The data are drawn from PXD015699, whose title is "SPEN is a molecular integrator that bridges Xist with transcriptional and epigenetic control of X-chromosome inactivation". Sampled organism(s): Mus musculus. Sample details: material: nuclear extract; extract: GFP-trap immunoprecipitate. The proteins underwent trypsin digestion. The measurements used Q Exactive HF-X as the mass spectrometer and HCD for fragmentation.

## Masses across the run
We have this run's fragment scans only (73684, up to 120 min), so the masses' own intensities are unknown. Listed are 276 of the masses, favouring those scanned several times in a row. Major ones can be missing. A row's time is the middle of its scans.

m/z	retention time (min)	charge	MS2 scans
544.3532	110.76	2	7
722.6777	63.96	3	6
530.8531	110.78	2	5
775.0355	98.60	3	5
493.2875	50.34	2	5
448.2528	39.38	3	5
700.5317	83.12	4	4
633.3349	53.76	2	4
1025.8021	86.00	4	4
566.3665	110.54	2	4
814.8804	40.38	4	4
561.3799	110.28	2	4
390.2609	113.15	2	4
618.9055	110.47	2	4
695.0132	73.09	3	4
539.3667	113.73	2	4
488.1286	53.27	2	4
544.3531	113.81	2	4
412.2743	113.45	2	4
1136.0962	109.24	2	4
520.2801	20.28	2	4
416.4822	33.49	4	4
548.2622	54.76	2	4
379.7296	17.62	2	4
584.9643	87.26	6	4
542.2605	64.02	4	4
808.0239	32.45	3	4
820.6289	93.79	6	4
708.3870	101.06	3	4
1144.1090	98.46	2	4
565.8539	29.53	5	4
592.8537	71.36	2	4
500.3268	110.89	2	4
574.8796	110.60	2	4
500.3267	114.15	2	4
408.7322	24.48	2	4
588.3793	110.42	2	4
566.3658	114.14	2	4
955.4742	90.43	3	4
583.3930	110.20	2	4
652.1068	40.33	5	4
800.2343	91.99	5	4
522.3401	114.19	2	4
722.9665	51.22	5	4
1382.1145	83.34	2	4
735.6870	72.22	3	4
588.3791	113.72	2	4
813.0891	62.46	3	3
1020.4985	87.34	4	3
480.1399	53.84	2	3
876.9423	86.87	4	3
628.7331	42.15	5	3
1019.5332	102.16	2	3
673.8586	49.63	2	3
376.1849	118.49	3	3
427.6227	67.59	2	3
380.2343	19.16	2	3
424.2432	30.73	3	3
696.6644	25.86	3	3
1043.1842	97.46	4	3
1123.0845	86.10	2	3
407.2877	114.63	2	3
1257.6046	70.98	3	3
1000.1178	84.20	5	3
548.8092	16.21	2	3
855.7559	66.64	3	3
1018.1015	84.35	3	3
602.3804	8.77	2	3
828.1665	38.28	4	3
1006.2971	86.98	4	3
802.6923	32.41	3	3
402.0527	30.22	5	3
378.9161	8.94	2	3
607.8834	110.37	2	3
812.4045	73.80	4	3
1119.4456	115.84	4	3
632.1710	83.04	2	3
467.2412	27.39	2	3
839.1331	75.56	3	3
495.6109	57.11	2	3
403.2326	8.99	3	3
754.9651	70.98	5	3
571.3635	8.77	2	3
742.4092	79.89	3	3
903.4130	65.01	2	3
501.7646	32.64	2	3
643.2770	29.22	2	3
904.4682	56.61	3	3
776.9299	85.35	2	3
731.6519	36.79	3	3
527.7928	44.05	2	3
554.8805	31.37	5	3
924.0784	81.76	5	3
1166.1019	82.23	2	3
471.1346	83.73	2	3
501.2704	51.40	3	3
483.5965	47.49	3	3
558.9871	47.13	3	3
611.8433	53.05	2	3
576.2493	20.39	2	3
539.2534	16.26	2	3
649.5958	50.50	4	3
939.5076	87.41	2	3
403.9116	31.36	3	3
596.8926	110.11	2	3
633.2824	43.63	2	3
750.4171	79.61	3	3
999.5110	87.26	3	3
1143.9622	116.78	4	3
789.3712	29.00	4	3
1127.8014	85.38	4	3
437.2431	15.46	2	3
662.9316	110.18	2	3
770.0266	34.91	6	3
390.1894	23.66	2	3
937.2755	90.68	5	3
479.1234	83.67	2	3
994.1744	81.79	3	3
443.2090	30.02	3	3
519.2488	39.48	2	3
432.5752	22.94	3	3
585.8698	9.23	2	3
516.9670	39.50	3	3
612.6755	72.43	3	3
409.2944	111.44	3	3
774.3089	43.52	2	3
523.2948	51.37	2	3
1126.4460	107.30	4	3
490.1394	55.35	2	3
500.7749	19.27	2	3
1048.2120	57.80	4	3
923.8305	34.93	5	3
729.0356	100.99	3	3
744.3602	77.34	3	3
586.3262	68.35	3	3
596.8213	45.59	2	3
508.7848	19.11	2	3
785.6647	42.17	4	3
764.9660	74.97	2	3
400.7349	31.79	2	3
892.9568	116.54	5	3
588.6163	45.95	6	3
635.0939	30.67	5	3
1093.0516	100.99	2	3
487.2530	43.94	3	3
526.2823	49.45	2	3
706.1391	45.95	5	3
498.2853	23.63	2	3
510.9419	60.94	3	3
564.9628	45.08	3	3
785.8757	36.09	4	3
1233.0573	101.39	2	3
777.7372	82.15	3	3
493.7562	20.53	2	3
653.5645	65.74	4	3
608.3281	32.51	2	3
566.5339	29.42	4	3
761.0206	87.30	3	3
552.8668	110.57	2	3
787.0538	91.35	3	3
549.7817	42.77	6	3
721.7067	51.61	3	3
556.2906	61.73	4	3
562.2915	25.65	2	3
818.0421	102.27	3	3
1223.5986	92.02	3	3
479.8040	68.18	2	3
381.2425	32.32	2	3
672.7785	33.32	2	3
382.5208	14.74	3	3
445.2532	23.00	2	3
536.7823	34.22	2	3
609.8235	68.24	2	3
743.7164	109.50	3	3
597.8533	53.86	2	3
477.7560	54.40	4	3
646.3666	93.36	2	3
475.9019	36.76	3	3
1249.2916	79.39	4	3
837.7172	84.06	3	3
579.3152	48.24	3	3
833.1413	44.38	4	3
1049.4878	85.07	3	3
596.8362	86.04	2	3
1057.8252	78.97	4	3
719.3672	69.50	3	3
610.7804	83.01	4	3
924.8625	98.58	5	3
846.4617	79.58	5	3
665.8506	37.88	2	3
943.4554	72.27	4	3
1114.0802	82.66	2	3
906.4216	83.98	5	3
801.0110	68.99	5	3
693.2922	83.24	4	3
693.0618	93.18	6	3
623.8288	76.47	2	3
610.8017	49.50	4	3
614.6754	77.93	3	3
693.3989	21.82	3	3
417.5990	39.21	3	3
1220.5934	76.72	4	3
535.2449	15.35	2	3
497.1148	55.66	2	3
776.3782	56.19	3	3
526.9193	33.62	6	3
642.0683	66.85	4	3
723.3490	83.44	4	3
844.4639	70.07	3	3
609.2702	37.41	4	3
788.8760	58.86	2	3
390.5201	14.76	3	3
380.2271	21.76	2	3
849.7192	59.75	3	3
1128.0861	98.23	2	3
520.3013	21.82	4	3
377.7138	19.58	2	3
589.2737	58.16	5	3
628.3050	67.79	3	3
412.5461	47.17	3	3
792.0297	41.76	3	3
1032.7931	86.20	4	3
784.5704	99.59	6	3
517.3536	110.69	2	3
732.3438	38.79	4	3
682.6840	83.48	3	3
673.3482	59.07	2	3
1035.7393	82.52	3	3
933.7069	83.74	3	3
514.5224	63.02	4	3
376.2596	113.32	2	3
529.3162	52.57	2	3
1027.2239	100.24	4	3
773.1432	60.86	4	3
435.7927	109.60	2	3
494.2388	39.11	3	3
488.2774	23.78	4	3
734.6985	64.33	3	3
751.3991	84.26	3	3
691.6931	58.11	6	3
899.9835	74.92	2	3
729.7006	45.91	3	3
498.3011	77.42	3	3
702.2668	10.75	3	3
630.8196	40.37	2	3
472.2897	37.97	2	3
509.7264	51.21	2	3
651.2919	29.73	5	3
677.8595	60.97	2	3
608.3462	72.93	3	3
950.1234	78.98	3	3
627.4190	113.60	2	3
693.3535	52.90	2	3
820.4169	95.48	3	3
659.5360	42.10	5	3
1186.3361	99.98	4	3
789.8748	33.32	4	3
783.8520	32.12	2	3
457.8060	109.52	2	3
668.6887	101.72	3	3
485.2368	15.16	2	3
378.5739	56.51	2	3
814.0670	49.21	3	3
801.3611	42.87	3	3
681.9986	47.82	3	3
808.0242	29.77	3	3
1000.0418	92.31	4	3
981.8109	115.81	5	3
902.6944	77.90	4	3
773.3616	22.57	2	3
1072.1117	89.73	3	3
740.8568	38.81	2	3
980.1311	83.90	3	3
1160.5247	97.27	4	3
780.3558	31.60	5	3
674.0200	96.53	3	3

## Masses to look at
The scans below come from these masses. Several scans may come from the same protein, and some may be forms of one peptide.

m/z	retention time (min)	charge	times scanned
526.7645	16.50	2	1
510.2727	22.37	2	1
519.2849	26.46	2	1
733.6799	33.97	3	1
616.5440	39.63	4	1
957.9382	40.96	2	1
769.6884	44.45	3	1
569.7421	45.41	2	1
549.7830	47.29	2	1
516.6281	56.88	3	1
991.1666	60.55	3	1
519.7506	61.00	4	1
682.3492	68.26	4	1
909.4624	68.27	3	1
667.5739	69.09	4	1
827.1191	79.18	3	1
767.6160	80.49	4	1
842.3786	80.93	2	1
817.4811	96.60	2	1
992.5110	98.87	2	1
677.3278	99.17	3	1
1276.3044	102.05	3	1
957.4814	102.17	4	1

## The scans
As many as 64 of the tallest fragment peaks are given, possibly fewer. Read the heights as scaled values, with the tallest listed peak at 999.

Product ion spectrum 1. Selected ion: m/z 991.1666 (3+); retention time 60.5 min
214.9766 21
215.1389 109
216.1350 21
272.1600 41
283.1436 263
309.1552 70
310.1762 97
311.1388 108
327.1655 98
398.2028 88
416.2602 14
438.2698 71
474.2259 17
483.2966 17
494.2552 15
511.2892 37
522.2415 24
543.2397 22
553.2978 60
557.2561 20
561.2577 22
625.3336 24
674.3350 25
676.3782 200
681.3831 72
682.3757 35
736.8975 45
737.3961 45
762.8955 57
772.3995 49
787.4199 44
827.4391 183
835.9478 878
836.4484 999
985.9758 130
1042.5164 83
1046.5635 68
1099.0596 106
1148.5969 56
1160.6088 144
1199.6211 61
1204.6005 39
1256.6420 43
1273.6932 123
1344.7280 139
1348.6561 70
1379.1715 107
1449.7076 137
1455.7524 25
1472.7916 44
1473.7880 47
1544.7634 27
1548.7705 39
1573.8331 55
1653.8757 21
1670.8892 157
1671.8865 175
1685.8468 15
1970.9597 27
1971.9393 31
Likeliest peptide: TLGSTDTVLIGNNHVTGSGSNGNVPYLQR (prob. 0.99)
Source protein: Lysine-specific demethylase 6A (Kdm6a, O70546)
Peak labels: 676.3782 y5; 1449.7076 y14; 985.9758 y19++; 215.1389 b2; 1379.1715 y27++; 1099.0596 y21++; 1042.5164 y20++; 1348.6561 y13; 1148.5969 y22++; 1256.6420 y24++; 272.1600 b3; 1204.6005 y11; 1548.7705 y15; 1970.9597 y19; 557.2561 b6-H2O; 1685.8468 y16; 416.2602 y3
Another precursor seems to contribute: YFPTQALNFAFKDKYK [z=2] - 310.1762 y2; 311.1388 b2; 438.2698 y3; 553.2978 y4; 1046.5635 y8; 1160.6088 y9; 1273.6932 y10; 1344.7280 y11; 1472.7916 y12; 1573.8331 y13; 1670.8892 y14

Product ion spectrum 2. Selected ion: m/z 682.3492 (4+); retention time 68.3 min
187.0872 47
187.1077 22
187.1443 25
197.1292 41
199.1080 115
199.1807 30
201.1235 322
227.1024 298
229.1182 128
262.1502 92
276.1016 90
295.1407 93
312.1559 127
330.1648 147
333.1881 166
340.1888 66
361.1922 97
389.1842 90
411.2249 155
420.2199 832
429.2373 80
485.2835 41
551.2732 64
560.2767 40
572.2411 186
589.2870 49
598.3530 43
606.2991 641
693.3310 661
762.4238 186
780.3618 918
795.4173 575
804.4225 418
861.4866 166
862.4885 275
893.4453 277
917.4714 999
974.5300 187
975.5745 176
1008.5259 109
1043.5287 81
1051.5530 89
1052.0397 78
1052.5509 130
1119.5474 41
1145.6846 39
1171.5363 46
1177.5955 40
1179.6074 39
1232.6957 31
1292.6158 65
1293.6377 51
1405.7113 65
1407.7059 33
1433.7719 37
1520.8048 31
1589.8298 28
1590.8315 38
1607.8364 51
Likeliest peptide: DLTVLDHTRPTALSSPELSSWSASR (prob. 0.99)
Source protein: Lysine-specific demethylase 4B (Kdm4b, Q91VY5)
Peak labels: 917.4714 b17++; 780.3618 y7; 420.2199 y4; 693.3310 y6; 606.2991 y5; 795.4173 b15-H2O++; 804.4225 b15++; 201.1235 a2; 227.1024 internal PE; 893.4453 y8; 333.1881 y3; 411.2249 b4-H2O; 330.1648 b3; 229.1182 b2; 312.1559 b3-H2O; 199.1080 internal PT; 1008.5259 b19-H2O++; 295.1407 y5-NH3++; 262.1502 y2; 1051.5530 b9; 429.2373 b4; 1052.0397 b20-H2O++; 340.1888 internal PEL; 551.2732 y10-H2O++; 1607.8364 b15; 1119.5474 y10; 560.2767 y10++; 1590.8315 b15-H2O M+1; 1433.7719 b13; 1520.8048 b14; 1589.8298 b15-H2O

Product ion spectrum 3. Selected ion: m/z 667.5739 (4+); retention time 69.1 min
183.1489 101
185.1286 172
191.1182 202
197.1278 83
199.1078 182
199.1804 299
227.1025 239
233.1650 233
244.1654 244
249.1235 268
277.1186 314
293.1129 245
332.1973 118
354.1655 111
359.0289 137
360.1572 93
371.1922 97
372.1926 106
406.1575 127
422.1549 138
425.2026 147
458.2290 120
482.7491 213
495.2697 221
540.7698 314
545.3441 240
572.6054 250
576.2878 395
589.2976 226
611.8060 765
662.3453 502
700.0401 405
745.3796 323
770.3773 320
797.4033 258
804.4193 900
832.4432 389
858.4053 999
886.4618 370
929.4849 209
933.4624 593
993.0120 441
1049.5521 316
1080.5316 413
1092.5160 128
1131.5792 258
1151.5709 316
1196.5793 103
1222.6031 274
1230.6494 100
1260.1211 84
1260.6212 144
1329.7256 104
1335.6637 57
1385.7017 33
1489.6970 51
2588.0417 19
Likeliest peptide: QEIAFYSLPEFEEWKSSTPNHK (prob. 0.90)
Source protein: DNA topoisomerase 2-alpha (Top2a, Q01320)
Peak labels: 858.4053 y14++; 770.3773 y7; 572.6054 y14+++; 589.2976 b5; 495.2697 y4; 425.2026 b4-NH3; 354.1655 b3-NH3; 1196.5793 y10-NH3; 371.1922 b3; 1489.6970 y12

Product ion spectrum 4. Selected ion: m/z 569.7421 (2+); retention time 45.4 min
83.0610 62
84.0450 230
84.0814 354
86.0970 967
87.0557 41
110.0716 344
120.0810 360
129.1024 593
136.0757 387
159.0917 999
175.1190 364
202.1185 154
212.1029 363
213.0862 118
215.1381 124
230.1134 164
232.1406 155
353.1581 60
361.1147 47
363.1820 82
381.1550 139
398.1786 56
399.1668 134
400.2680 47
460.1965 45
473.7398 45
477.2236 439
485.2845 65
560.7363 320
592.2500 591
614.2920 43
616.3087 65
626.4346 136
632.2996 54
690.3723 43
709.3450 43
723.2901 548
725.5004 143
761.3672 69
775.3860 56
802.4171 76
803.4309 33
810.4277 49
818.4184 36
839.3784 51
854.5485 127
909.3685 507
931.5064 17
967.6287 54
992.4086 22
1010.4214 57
Likeliest peptide: QTWMDNMGR (prob. 0.99)
Source protein: DNA topoisomerase 2-alpha (Top2a, Q01320)
Peak labels: 159.0917 imm. W; 592.2500 y5; 723.2901 y6; 909.3685 y7; 477.2236 y4; 175.1190 y1; 212.1029 b2-H2O; 560.7363 parent-H2O++; 84.0450 imm. Q-NH3; 230.1134 b2; 232.1406 y2; 202.1185 a2; 399.1668 b3-NH3; 213.0862 b2-NH3; 363.1820 y3; 1010.4214 y8; 398.1786 b3-H2O; 361.1147 internal MDN; 460.1965 y4-NH3; 87.0557 imm. N; 992.4086 y8-H2O

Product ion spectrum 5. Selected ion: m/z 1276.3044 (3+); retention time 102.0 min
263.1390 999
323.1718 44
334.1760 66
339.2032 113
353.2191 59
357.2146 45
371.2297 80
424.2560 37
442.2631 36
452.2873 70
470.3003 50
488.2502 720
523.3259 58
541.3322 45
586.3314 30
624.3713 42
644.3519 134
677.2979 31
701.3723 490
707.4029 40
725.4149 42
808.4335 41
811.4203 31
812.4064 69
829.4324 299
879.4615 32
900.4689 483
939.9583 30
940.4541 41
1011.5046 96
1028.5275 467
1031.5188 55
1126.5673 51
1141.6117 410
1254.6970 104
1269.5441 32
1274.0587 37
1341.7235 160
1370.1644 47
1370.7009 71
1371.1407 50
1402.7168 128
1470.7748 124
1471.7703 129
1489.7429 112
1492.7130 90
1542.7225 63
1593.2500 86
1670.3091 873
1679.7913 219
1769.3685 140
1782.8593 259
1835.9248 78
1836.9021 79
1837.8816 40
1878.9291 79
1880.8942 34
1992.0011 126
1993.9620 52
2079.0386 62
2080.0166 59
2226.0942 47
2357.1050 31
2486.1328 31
Likeliest peptide: VASVLATTTEDTGRSPEYLSFMESLLQAQGRPGAPF (prob. 0.99)
Source protein: Lysine-specific demethylase 4B (Kdm4b, Q91VY5)
Peak labels: 263.1390 y2; 1670.3091 b31++; 488.2502 y5; 701.3723 y7; 900.4689 y9; 1028.5275 y10; 1141.6117 y11; 829.4324 y8; 1782.8593 b34++; 1341.7235 y13; 644.3519 y6; 1471.7703 y14 M+1; 1402.7168 b14; 1992.0011 b19; 1470.7748 y14; 339.2032 b4-H2O; 1489.7429 b15; 1254.6970 y12; 1011.5046 y10-NH3; 1593.2500 y29++; 371.2297 internal ASVL; 1878.9291 b18; 1835.9248 y17; 452.2873 b5-H2O; 812.4064 y8-NH3; 334.1760 y3; 1542.7225 y28++; 2079.0386 b20; 523.3259 b6-H2O; 1031.5188 b20-NH3++; 470.3003 b5; 1370.1644 y25++; 2226.0942 b21; 357.2146 b4; 541.3322 b6; 323.1718 internal PGAP; 725.4149 b8-H2O; 624.3713 b7-H2O; 940.4541 b18++ M+1; 442.2631 internal SLLQ; 2357.1050 b22; 2486.1328 b23; 939.9583 b18++

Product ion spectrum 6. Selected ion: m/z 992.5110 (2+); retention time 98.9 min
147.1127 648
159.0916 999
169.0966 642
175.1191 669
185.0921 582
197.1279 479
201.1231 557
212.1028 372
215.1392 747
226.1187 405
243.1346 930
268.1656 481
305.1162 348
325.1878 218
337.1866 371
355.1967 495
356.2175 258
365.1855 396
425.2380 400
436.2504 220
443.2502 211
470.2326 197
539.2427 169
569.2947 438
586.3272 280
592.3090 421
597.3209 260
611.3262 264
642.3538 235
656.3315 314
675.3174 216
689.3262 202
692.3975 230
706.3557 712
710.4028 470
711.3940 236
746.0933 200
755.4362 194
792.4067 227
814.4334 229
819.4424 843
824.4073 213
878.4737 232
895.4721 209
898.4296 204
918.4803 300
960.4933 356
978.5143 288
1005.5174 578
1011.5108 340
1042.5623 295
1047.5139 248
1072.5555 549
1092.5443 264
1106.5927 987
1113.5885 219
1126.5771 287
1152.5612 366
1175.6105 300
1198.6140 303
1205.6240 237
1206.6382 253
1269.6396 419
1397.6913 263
Likeliest peptide: no reliable match

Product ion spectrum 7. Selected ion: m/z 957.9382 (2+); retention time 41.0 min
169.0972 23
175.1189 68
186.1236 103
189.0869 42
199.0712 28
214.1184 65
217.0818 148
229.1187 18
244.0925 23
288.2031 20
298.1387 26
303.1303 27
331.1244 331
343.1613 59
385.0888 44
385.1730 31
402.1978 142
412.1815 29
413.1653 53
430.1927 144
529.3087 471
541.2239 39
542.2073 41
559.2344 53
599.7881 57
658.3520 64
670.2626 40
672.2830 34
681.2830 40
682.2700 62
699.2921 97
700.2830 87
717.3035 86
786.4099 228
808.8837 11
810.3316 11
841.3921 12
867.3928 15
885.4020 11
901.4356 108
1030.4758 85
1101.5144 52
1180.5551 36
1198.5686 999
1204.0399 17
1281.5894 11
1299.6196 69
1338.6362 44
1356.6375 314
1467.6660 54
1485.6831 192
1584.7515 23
Likeliest peptide: SENVEGTPAEDGAEPGSLR (prob. 0.99)
Source protein: DNA topoisomerase 2-alpha (Top2a, Q01320)
Peak labels: 1198.5686 y12; 529.3087 y5; 331.1244 b3; 1356.6375 y14; 786.4099 y8; 1485.6831 y15; 217.0818 b2; 430.1927 b4; 402.1978 a4; 901.4356 y9; 186.1236 internal NV-CO; 699.2921 b7-H2O; 700.2830 b7-NH3; 717.3035 b7; 1030.4758 y10; 1299.6196 y13; 175.1189 y1; 214.1184 internal NV; 658.3520 y6; 343.1613 internal ENV; 599.7881 y12++; 1467.6660 y15-H2O; 413.1653 b4-NH3; 559.2344 b5; 1101.5144 y11; 1338.6362 y14-H2O; 189.0869 a2; 542.2073 b5-NH3; 541.2239 b5-H2O; 1180.5551 y12-H2O; 385.1730 internal EGTP; 412.1815 b4-H2O; 199.0712 b2-H2O; 303.1303 a3; 298.1387 internal PAE; 169.0972 internal PA; 244.0925 internal EN; 1584.7515 y16; 288.2031 y2; 229.1187 internal VE; 841.3921 y17-NH3++; 885.4020 b9

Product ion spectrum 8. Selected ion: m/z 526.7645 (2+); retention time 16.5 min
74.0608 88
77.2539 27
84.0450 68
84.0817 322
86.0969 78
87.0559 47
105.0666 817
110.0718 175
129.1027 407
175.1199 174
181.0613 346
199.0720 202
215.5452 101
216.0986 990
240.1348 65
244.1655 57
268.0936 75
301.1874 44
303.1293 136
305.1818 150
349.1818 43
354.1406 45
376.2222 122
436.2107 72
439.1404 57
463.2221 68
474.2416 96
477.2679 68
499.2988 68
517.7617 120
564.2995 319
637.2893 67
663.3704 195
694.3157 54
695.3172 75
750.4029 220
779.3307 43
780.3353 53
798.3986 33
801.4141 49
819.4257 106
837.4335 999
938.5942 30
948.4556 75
Likeliest peptide: SQSSVSTAGTK (prob. 0.99)
Source protein: DNA topoisomerase 2-alpha (Top2a, Q01320)
Peak labels: 837.4335 y9; 216.0986 b2; 129.1027 y1-H2O; 84.0817 imm. K-NH3; 564.2995 y6; 750.4029 y8; 199.0720 b2-NH3; 663.3704 y7; 305.1818 y3; 303.1293 b3; 376.2222 y4; 517.7617 parent-H2O++; 819.4257 y9-H2O; 474.2416 y10-H2O++; 74.0608 imm. T; 948.4556 y10-NH3; 477.2679 y5; 84.0450 imm. Q-NH3

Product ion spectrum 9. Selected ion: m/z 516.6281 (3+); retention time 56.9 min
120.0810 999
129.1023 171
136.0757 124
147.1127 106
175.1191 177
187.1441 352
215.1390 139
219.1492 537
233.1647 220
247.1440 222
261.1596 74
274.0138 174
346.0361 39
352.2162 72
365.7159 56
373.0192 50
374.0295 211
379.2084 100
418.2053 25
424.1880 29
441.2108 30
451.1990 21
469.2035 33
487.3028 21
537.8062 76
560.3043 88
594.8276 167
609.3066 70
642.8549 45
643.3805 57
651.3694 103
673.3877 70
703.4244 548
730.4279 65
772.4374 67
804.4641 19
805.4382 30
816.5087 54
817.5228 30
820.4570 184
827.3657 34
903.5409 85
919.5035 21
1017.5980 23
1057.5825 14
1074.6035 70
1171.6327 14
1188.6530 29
Likeliest peptide: VFLNGNSLPVKGFR (prob. 0.99)
Source protein: DNA topoisomerase 2-alpha (Top2a, Q01320)
Peak labels: 120.0810 imm. F; 703.4244 y6; 219.1492 a2; 247.1440 b2; 233.1647 internal FL-CO; 175.1191 y1; 594.8276 y11++; 651.3694 y12++; 379.2084 y3; 903.5409 y8; 537.8062 y10++; 261.1596 internal FL; 352.2162 y6++; 1074.6035 y10; 816.5087 y7; 642.8549 y12-NH3++; 1188.6530 y11; 1057.5825 y10-NH3

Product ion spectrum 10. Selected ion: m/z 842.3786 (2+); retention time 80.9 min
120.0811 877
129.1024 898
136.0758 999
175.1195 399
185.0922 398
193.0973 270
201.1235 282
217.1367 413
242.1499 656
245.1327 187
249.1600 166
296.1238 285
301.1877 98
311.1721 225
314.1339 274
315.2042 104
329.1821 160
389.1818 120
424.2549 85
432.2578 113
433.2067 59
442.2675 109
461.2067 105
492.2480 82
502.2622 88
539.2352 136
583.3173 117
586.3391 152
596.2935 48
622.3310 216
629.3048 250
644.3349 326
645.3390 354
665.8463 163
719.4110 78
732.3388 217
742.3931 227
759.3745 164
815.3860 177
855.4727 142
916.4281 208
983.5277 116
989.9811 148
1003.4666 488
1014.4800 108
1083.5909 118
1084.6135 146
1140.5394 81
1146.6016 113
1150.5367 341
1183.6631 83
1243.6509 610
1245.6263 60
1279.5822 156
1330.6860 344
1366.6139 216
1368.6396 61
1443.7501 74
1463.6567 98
Likeliest peptide: GYPSEFSTYLNFCR (prob. 0.99)
Source protein: Casein kinase I isoform epsilon (Csnk1e, Q9JMK2)
Peak labels: 136.0758 imm. Y; 120.0811 imm. F; 1003.4666 y8; 175.1195 y1; 1150.5367 y9; 296.1238 internal PSE-H2O; 314.1339 internal PSE; 193.0973 a2; 732.3388 y12++; 1366.6139 y11; 916.4281 y7; 815.3860 y6; 1279.5822 y10; 539.2352 y4; 461.2067 internal PSEF; 1463.6567 y12; 492.2480 internal TYLN

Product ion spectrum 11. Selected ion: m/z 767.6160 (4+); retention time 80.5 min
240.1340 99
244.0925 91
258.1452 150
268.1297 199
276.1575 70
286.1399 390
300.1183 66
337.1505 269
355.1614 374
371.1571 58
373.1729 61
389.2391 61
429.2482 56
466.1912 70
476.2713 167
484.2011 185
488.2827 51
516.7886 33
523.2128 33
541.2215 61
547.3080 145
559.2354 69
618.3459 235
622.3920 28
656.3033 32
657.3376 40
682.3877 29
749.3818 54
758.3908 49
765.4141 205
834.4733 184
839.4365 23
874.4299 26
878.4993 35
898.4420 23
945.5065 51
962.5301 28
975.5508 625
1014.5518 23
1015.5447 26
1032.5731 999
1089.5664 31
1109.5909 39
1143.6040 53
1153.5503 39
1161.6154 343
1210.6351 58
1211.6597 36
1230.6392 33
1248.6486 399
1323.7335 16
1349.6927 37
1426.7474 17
Likeliest peptide: AGDMELKPFSGEDYTCITFQPDLSKFK (prob. 0.90)
Source protein: DNA topoisomerase 2-alpha (Top2a, Q01320)
Peak labels: 834.4733 y7; 244.0925 b3; 1210.6351 y10; 945.5065 y8-NH3; 1153.5503 y20-NH3++; 1109.5909 y9; 622.3920 y5; 962.5301 y8; 898.4420 y23+++; 1426.7474 y12; 1323.7335 y11

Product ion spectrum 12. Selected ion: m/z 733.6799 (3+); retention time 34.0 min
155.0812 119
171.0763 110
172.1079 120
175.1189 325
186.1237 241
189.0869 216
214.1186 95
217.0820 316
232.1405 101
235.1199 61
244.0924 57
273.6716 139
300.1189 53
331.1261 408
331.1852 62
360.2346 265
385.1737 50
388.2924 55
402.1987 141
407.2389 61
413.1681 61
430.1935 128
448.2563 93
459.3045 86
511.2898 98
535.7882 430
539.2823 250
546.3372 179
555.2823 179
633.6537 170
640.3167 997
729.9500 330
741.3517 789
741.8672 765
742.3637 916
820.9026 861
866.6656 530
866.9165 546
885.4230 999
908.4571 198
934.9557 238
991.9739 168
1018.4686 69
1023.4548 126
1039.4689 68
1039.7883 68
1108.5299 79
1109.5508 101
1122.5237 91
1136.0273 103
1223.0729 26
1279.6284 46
Compared with scan 7, this peptide measures about 284.16 Da heavier. The peaks in common include that scan's b2, b3, b4 and y1. Shifted by that mass, divided by the ion's charge: that scan's y12++ to 741.8672 (y14++ here).
Likeliest peptide: SENVEGTPAEDGAEPGSLRQR (prob. 0.90)
Source protein: DNA topoisomerase 2-alpha (Top2a, Q01320)
Peak labels: 885.4230 y17++; 742.3637 y14++ M+1; 820.9026 y16++; 741.8672 y14++; 535.7882 y10++; 331.1261 b3; 175.1189 y1; 217.0820 b2; 934.9557 y18++; 189.0869 a2; 991.9739 y19++; 402.1987 a4; 430.1935 b4; 407.2389 y7++; 413.1681 b4-NH3; 244.0924 internal DGA; 385.1737 internal EGTP

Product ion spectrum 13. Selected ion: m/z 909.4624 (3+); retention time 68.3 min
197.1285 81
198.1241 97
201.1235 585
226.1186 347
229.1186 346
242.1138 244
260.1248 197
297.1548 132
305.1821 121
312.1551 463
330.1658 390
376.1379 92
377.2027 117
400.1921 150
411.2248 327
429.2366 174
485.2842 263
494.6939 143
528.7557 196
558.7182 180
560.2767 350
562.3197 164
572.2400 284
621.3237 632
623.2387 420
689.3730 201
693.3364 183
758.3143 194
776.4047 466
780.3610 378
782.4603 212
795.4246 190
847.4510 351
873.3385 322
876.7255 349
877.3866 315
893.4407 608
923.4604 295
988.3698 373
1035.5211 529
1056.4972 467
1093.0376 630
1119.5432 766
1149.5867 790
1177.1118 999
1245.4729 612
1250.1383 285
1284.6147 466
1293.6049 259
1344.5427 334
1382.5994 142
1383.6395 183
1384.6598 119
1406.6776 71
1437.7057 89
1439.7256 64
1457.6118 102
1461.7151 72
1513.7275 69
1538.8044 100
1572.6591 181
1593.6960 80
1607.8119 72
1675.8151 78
Same neutral mass as scan 2, at another charge and at about the same time. Shared peaks include that scan's b3, b4, b15, y6, y7, y8, y10 and y10++.
Likeliest peptide: DLTVLDHTRPTALSSPELSSWSASR (prob. 0.99)
Source protein: Lysine-specific demethylase 4B (Kdm4b, Q91VY5)
Peak labels: 1149.5867 y21++; 1119.5432 y10; 1093.0376 y20++; 893.4407 y8; 201.1235 a2; 1035.5211 y19++; 776.4047 b7-H2O; 312.1551 b3-H2O; 330.1658 b3; 780.3610 y7; 560.2767 y10++; 229.1186 b2; 411.2248 b4-H2O; 1293.6049 y12; 795.4246 b15-H2O++; 693.3364 y6; 429.2366 b4; 1675.8151 y16; 1607.8119 b15; 1406.6776 y13

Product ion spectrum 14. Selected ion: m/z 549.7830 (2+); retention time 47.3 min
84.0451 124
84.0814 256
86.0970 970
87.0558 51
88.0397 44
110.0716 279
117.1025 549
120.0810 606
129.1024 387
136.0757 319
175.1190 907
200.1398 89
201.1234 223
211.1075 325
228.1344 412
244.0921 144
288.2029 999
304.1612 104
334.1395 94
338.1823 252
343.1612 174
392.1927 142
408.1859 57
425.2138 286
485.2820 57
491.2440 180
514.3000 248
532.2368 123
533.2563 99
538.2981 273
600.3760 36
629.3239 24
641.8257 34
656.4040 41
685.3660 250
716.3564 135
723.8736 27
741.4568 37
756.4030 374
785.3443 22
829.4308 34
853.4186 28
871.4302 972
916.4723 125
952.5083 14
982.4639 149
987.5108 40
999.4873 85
Likeliest peptide: VQDAFISYR (prob. 0.99)
Source protein: Lysine-specific demethylase 6A (Kdm6a, O70546)
Peak labels: 871.4302 y7; 86.0970 imm. L/I; 175.1190 y1; 120.0810 imm. F; 228.1344 b2; 756.4030 y6; 211.1075 b2-NH3; 136.0757 imm. Y; 425.2138 y3; 538.2981 y4; 338.1823 y2; 685.3660 y5; 201.1234 internal IS; 491.2440 y8-H2O++; 343.1612 b3; 982.4639 y8-NH3; 244.0921 internal QD; 84.0451 imm. Q-NH3; 334.1395 internal DAF; 200.1398 a2; 999.4873 y8; 408.1859 y3-NH3; 88.0397 imm. D; 853.4186 y7-H2O

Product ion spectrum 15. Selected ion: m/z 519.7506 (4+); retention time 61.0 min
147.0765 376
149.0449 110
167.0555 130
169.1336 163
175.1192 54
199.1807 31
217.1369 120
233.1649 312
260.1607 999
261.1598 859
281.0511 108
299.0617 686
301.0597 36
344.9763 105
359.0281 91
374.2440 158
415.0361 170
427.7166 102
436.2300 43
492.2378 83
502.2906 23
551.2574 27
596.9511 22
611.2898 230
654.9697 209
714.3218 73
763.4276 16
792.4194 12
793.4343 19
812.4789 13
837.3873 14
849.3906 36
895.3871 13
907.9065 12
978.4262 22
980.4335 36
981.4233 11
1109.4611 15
Likeliest peptide: IMTFRPTMDEFRDFNR (prob. 0.99)
Source protein: Lysine-specific demethylase 4B (Kdm4b, Q91VY5)
Peak labels: 611.2898 y14+++; 654.9697 y15+++; 217.1369 a2; 427.7166 y6++; 492.2378 y7++; 714.3218 y11++; 175.1192 y1; 436.2300 y3; 551.2574 y4

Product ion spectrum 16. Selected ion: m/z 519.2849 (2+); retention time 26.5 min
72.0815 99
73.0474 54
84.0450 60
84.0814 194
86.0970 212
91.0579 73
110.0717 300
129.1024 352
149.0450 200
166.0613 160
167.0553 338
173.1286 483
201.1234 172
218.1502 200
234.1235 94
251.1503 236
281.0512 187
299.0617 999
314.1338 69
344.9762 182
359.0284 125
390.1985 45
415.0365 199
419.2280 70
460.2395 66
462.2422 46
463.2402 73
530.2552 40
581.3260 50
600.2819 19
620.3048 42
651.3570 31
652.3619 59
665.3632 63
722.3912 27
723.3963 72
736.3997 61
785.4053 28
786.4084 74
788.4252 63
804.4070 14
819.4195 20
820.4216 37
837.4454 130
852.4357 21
Likeliest peptide: SLTAFKGDAK (prob. 0.99)
Source protein: Protein CMSS1 (Cmss1, Q9CZT6)
Peak labels: 173.1286 a2; 129.1024 y1-H2O; 86.0970 imm. L/I; 218.1502 y2; 84.0814 imm. K-NH3; 201.1234 b2; 837.4454 y8; 419.2280 y8++; 665.3632 y6; 736.3997 y7; 390.1985 y4; 820.4216 b8

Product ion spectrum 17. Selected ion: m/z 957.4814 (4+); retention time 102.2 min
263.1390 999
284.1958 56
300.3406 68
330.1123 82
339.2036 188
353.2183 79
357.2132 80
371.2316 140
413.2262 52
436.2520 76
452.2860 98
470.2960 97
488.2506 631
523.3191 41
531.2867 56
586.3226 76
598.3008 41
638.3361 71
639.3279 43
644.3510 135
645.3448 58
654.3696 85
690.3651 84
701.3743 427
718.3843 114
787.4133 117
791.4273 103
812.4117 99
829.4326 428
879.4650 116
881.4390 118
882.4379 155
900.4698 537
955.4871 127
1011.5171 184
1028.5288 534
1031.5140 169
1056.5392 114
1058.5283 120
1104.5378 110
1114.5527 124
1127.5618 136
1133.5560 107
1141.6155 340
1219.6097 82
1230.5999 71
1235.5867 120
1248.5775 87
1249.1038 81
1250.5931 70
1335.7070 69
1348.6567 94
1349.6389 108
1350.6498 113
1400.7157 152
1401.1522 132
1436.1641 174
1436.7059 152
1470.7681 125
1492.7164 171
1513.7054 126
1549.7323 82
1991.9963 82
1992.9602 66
The same neutral mass as scan 5, at another charge and at about the same time. Shared peaks include that scan's y5, y6, y7, y8, y9, y10, y11 and y14.
Likeliest peptide: VASVLATTTEDTGRSPEYLSFMESLLQAQGRPGAPF (prob. 0.90)
Source protein: Lysine-specific demethylase 4B (Kdm4b, Q91VY5)
Peak labels: 263.1390 y2; 488.2506 y5; 900.4698 y9; 1028.5288 y10; 829.4326 y8; 701.3743 y7; 1141.6155 y11; 339.2036 b4-H2O; 371.2316 internal ASVL; 644.3510 y6; 1470.7681 y14; 1056.5392 y19++; 1104.5378 b21-H2O++; 812.4117 y8-NH3; 452.2860 b5-H2O; 470.2960 b5; 1991.9963 b19; 1219.6097 y34+++; 357.2132 b4; 284.1958 internal VLA; 413.2262 internal AQGR; 523.3191 b6-H2O

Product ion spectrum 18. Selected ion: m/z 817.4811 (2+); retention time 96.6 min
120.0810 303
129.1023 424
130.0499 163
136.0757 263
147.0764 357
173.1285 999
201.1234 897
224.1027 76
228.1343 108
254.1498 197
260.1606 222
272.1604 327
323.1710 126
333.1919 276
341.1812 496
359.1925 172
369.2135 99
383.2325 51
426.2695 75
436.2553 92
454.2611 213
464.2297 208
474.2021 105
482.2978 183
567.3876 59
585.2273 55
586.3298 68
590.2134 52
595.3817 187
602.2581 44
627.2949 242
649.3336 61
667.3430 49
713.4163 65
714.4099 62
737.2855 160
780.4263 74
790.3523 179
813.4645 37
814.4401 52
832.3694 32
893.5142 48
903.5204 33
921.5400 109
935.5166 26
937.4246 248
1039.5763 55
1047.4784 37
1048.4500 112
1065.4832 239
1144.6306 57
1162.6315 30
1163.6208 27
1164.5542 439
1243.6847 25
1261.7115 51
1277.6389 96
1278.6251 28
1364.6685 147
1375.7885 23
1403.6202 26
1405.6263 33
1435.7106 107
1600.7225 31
Likeliest peptide: no reliable match
A peptide near this m/z would explain some peaks: SLASIVQFYYMWK [z=2] - 201.1234 b2; 272.1604 b3; 333.1919 y2; 359.1925 b4; 464.2297 y3; 627.2949 y4; 937.4246 y6; 1065.4832 y7; 1164.5542 y8; 1277.6389 y9; 1364.6685 y10; 1435.7106 y11

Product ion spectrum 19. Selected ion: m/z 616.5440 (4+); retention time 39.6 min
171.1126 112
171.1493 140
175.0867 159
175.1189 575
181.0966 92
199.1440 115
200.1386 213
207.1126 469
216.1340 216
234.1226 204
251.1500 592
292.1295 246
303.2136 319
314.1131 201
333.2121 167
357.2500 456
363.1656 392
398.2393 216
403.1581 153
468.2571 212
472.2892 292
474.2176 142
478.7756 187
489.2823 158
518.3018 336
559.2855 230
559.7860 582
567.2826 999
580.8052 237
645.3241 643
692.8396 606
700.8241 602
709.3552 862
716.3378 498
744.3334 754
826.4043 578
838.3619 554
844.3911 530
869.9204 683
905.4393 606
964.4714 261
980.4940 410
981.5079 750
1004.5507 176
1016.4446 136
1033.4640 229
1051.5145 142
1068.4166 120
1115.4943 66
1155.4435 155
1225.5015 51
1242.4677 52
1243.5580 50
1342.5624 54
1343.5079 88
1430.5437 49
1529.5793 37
Likeliest peptide: YAQYQASSFQESLREENEKR (prob. 0.99)
Source protein: Lysine-specific demethylase 6A (Kdm6a, O70546)
Peak labels: 709.3552 y11++; 869.9204 y14++; 645.3241 y10++; 905.4393 y15++; 826.4043 y13++; 175.1189 y1; 207.1126 a2; 363.1656 b3; 303.2136 y2; 580.8052 y9++

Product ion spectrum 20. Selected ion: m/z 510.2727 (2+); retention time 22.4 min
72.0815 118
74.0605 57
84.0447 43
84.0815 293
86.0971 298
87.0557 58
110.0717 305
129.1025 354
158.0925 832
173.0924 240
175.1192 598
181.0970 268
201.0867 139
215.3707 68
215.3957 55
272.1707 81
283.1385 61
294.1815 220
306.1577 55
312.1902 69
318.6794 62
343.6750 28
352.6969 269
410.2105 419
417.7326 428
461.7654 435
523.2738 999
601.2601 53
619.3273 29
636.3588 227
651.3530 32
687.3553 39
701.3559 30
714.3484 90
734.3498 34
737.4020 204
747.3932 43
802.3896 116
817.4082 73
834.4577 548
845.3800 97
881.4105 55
Likeliest peptide: NAPTLPHNR (prob. 0.99)
Source protein: Lysine-specific demethylase 6A (Kdm6a, O70546)
Peak labels: 523.2738 y4; 158.0925 a2; 175.1192 y1; 834.4577 y7; 417.7326 y7++; 110.0717 imm. H; 86.0971 imm. L/I; 636.3588 y5; 294.1815 internal PTL-H2O; 737.4020 y6; 714.3484 b7-NH3; 312.1902 internal PTL; 318.6794 y5++; 283.1385 b3; 87.0557 a1; 74.0605 imm. T; 619.3273 y5-NH3

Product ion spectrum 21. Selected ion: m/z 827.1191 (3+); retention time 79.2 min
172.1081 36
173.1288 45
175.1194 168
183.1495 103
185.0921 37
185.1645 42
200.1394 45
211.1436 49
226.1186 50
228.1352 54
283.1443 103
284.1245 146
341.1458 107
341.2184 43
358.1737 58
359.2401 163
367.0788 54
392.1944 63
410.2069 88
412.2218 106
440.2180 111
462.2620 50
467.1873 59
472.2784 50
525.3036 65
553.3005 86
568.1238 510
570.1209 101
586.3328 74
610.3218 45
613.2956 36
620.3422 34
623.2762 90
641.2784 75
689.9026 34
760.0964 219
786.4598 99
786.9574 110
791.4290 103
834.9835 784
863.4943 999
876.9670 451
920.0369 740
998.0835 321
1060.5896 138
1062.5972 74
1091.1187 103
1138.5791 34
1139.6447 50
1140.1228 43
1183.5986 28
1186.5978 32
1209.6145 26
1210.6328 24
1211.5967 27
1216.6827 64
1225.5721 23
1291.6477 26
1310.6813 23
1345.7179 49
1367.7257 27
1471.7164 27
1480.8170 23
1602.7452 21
Likeliest peptide: GGSPGEGVLGPPPPPRPVPFLDALR (prob. 0.90)
Source protein: Integrator complex subunit 5 (Ints5, Q8CHT3)
Peak labels: 863.4943 y16++; 834.9835 y15++; 920.0369 y17++; 998.0835 y19++; 760.0964 y22+++; 175.1194 y1; 359.2401 y3; 284.1245 internal PGE; 440.2180 internal PGEGV; 786.9574 y14++ M+1; 341.1458 internal PGEG; 1091.1187 y21++; 786.4598 y14++; 623.2762 b8-H2O; 553.3005 internal PGEGVL; 1062.5972 y20++; 467.1873 b6-H2O; 1139.6447 y22++; 185.0921 internal SP

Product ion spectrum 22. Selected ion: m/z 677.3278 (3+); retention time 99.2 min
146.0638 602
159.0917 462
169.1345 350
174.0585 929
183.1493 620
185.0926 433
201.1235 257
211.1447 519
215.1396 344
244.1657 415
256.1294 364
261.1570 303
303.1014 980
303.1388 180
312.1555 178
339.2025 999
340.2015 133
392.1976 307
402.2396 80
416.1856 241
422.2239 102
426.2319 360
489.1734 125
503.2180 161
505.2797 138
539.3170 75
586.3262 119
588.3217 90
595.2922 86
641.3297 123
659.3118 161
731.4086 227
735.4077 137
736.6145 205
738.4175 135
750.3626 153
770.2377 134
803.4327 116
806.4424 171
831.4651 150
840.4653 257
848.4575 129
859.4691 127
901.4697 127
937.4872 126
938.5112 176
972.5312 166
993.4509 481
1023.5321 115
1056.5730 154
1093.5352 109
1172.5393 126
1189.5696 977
Likeliest peptide: [Acetyl]-MELSPLQPVNENMLMNK (prob. 0.99)
Source protein: DNA topoisomerase 2-alpha (Top2a, Q01320)
Peak labels: 339.2025 internal PLQ; 303.1014 b2; 1189.5696 y10; 174.0585 b1; 146.0638 a1; 993.4509 y8; 426.2319 internal SPLQ; 392.1976 y3; 261.1570 y2; 416.1856 b3; 659.3118 y11++; 503.2180 b4; 750.3626 y6; 505.2797 y4; 1172.5393 y10-NH3; 489.1734 internal NENM; 595.2922 y10++

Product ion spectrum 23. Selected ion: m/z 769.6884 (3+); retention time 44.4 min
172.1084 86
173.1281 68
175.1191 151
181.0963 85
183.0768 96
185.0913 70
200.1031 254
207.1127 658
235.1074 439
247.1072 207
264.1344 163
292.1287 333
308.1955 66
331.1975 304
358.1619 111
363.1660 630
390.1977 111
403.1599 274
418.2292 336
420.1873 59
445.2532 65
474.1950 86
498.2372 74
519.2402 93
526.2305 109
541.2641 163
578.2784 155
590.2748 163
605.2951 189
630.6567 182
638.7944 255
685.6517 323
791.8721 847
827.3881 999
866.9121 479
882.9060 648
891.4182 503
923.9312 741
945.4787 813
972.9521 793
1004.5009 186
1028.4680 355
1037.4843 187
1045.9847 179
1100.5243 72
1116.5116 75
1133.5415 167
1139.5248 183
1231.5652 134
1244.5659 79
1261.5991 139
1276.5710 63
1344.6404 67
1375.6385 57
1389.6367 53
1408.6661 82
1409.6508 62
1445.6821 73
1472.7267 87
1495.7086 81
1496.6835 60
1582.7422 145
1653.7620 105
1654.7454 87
Relative to scan 19, this peptide measures about 156.10 Da lighter. Recurring here: that scan's b3. Shifted by that mass, divided by the ion's charge: that scan's y14++ to 791.8721 (y13++ here), y15++ to 827.3881 (y14++ here).
Likeliest peptide: YAQYQASSFQESLREENEK (prob. 0.99)
Source protein: Lysine-specific demethylase 6A (Kdm6a, O70546)
Peak labels: 827.3881 y14++; 791.8721 y13++; 972.9521 y16++; 207.1127 a2; 882.9060 y15-NH3++; 363.1660 b3; 891.4182 y15++; 235.1074 b2; 1028.4680 y17-NH3++; 292.1287 internal QY; 200.1031 internal AQ; 1004.5009 y8; 1133.5415 y9; 264.1344 internal QY-CO; 1582.7422 y13; 1261.5991 y10; 390.1977 y3; 526.2305 b4; 1653.7620 y14; 519.2402 y4; 172.1084 internal AQ-CO; 1408.6661 y11; 1495.7086 y12; 1244.5659 y10-NH3; 1116.5116 y9-NH3; 498.2372 a4; 420.1873 internal QYQ
Another precursor seems to contribute: DLHRYPNQDHLTNQNLPPIHTLHQQTFGDSPSK [z=5] - 331.1975 y3; 418.2292 y4; 590.2748 y6; 1139.5248 b9; 1231.5652 y11

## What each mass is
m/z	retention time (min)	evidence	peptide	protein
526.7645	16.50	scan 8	SQSSVSTAGTK	Top2a
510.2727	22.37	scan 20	NAPTLPHNR	Kdm6a
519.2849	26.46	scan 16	SLTAFKGDAK	Cmss1
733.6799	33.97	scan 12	SENVEGTPAEDGAEPGSLRQR	Top2a
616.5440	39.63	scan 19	YAQYQASSFQESLREENEKR	Kdm6a
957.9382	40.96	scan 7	SENVEGTPAEDGAEPGSLR	Top2a
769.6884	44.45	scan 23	YAQYQASSFQESLREENEK	Kdm6a
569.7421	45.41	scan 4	QTWMDNMGR	Top2a
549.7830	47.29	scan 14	VQDAFISYR	Kdm6a
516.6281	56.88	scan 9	VFLNGNSLPVKGFR	Top2a
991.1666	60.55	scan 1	TLGSTDTVLIGNNHVTGSGSNGNVPYLQR	Kdm6a
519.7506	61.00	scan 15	IMTFRPTMDEFRDFNR	Kdm4b
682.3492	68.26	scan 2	DLTVLDHTRPTALSSPELSSWSASR	Kdm4b
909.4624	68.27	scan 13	DLTVLDHTRPTALSSPELSSWSASR	Kdm4b
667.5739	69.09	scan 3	QEIAFYSLPEFEEWKSSTPNHK	Top2a
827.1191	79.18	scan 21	GGSPGEGVLGPPPPPRPVPFLDALR	Ints5
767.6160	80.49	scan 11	AGDMELKPFSGEDYTCITFQPDLSKFK	Top2a
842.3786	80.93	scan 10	GYPSEFSTYLNFCR	Csnk1e
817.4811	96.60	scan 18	not assigned	-
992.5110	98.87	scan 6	not assigned	-
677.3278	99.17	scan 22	[Acetyl]-MELSPLQPVNENMLMNK	Top2a
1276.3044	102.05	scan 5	VASVLATTTEDTGRSPEYLSFMESLLQAQGRPGAPF	Kdm4b
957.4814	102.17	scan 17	VASVLATTTEDTGRSPEYLSFMESLLQAQGRPGAPF	Kdm4b

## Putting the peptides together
- Scans 1, 14, 19, 20 and 23: 5 peptides of Lysine-specific demethylase 6A (Kdm6a, O70546). These scans cover residues 302-310, 584-621 and 1035-1054 of its 1401 residues.
- Scans 2, 5, 13, 15 and 17: 3 peptides of Lysine-specific demethylase 4B (Kdm4b, Q91VY5). These scans cover residues 15-30, 338-362 and 1051-1086 of its 1086 residues.
- Scans 3, 4, 7, 8, 9, 11, 12 and 22: 8 peptides of DNA topoisomerase 2-alpha (Top2a, Q01320). These scans cover residues 1-17, 191-226, 254-267, 584-605, 1239-1259 and 1419-1429 of its 1528 residues.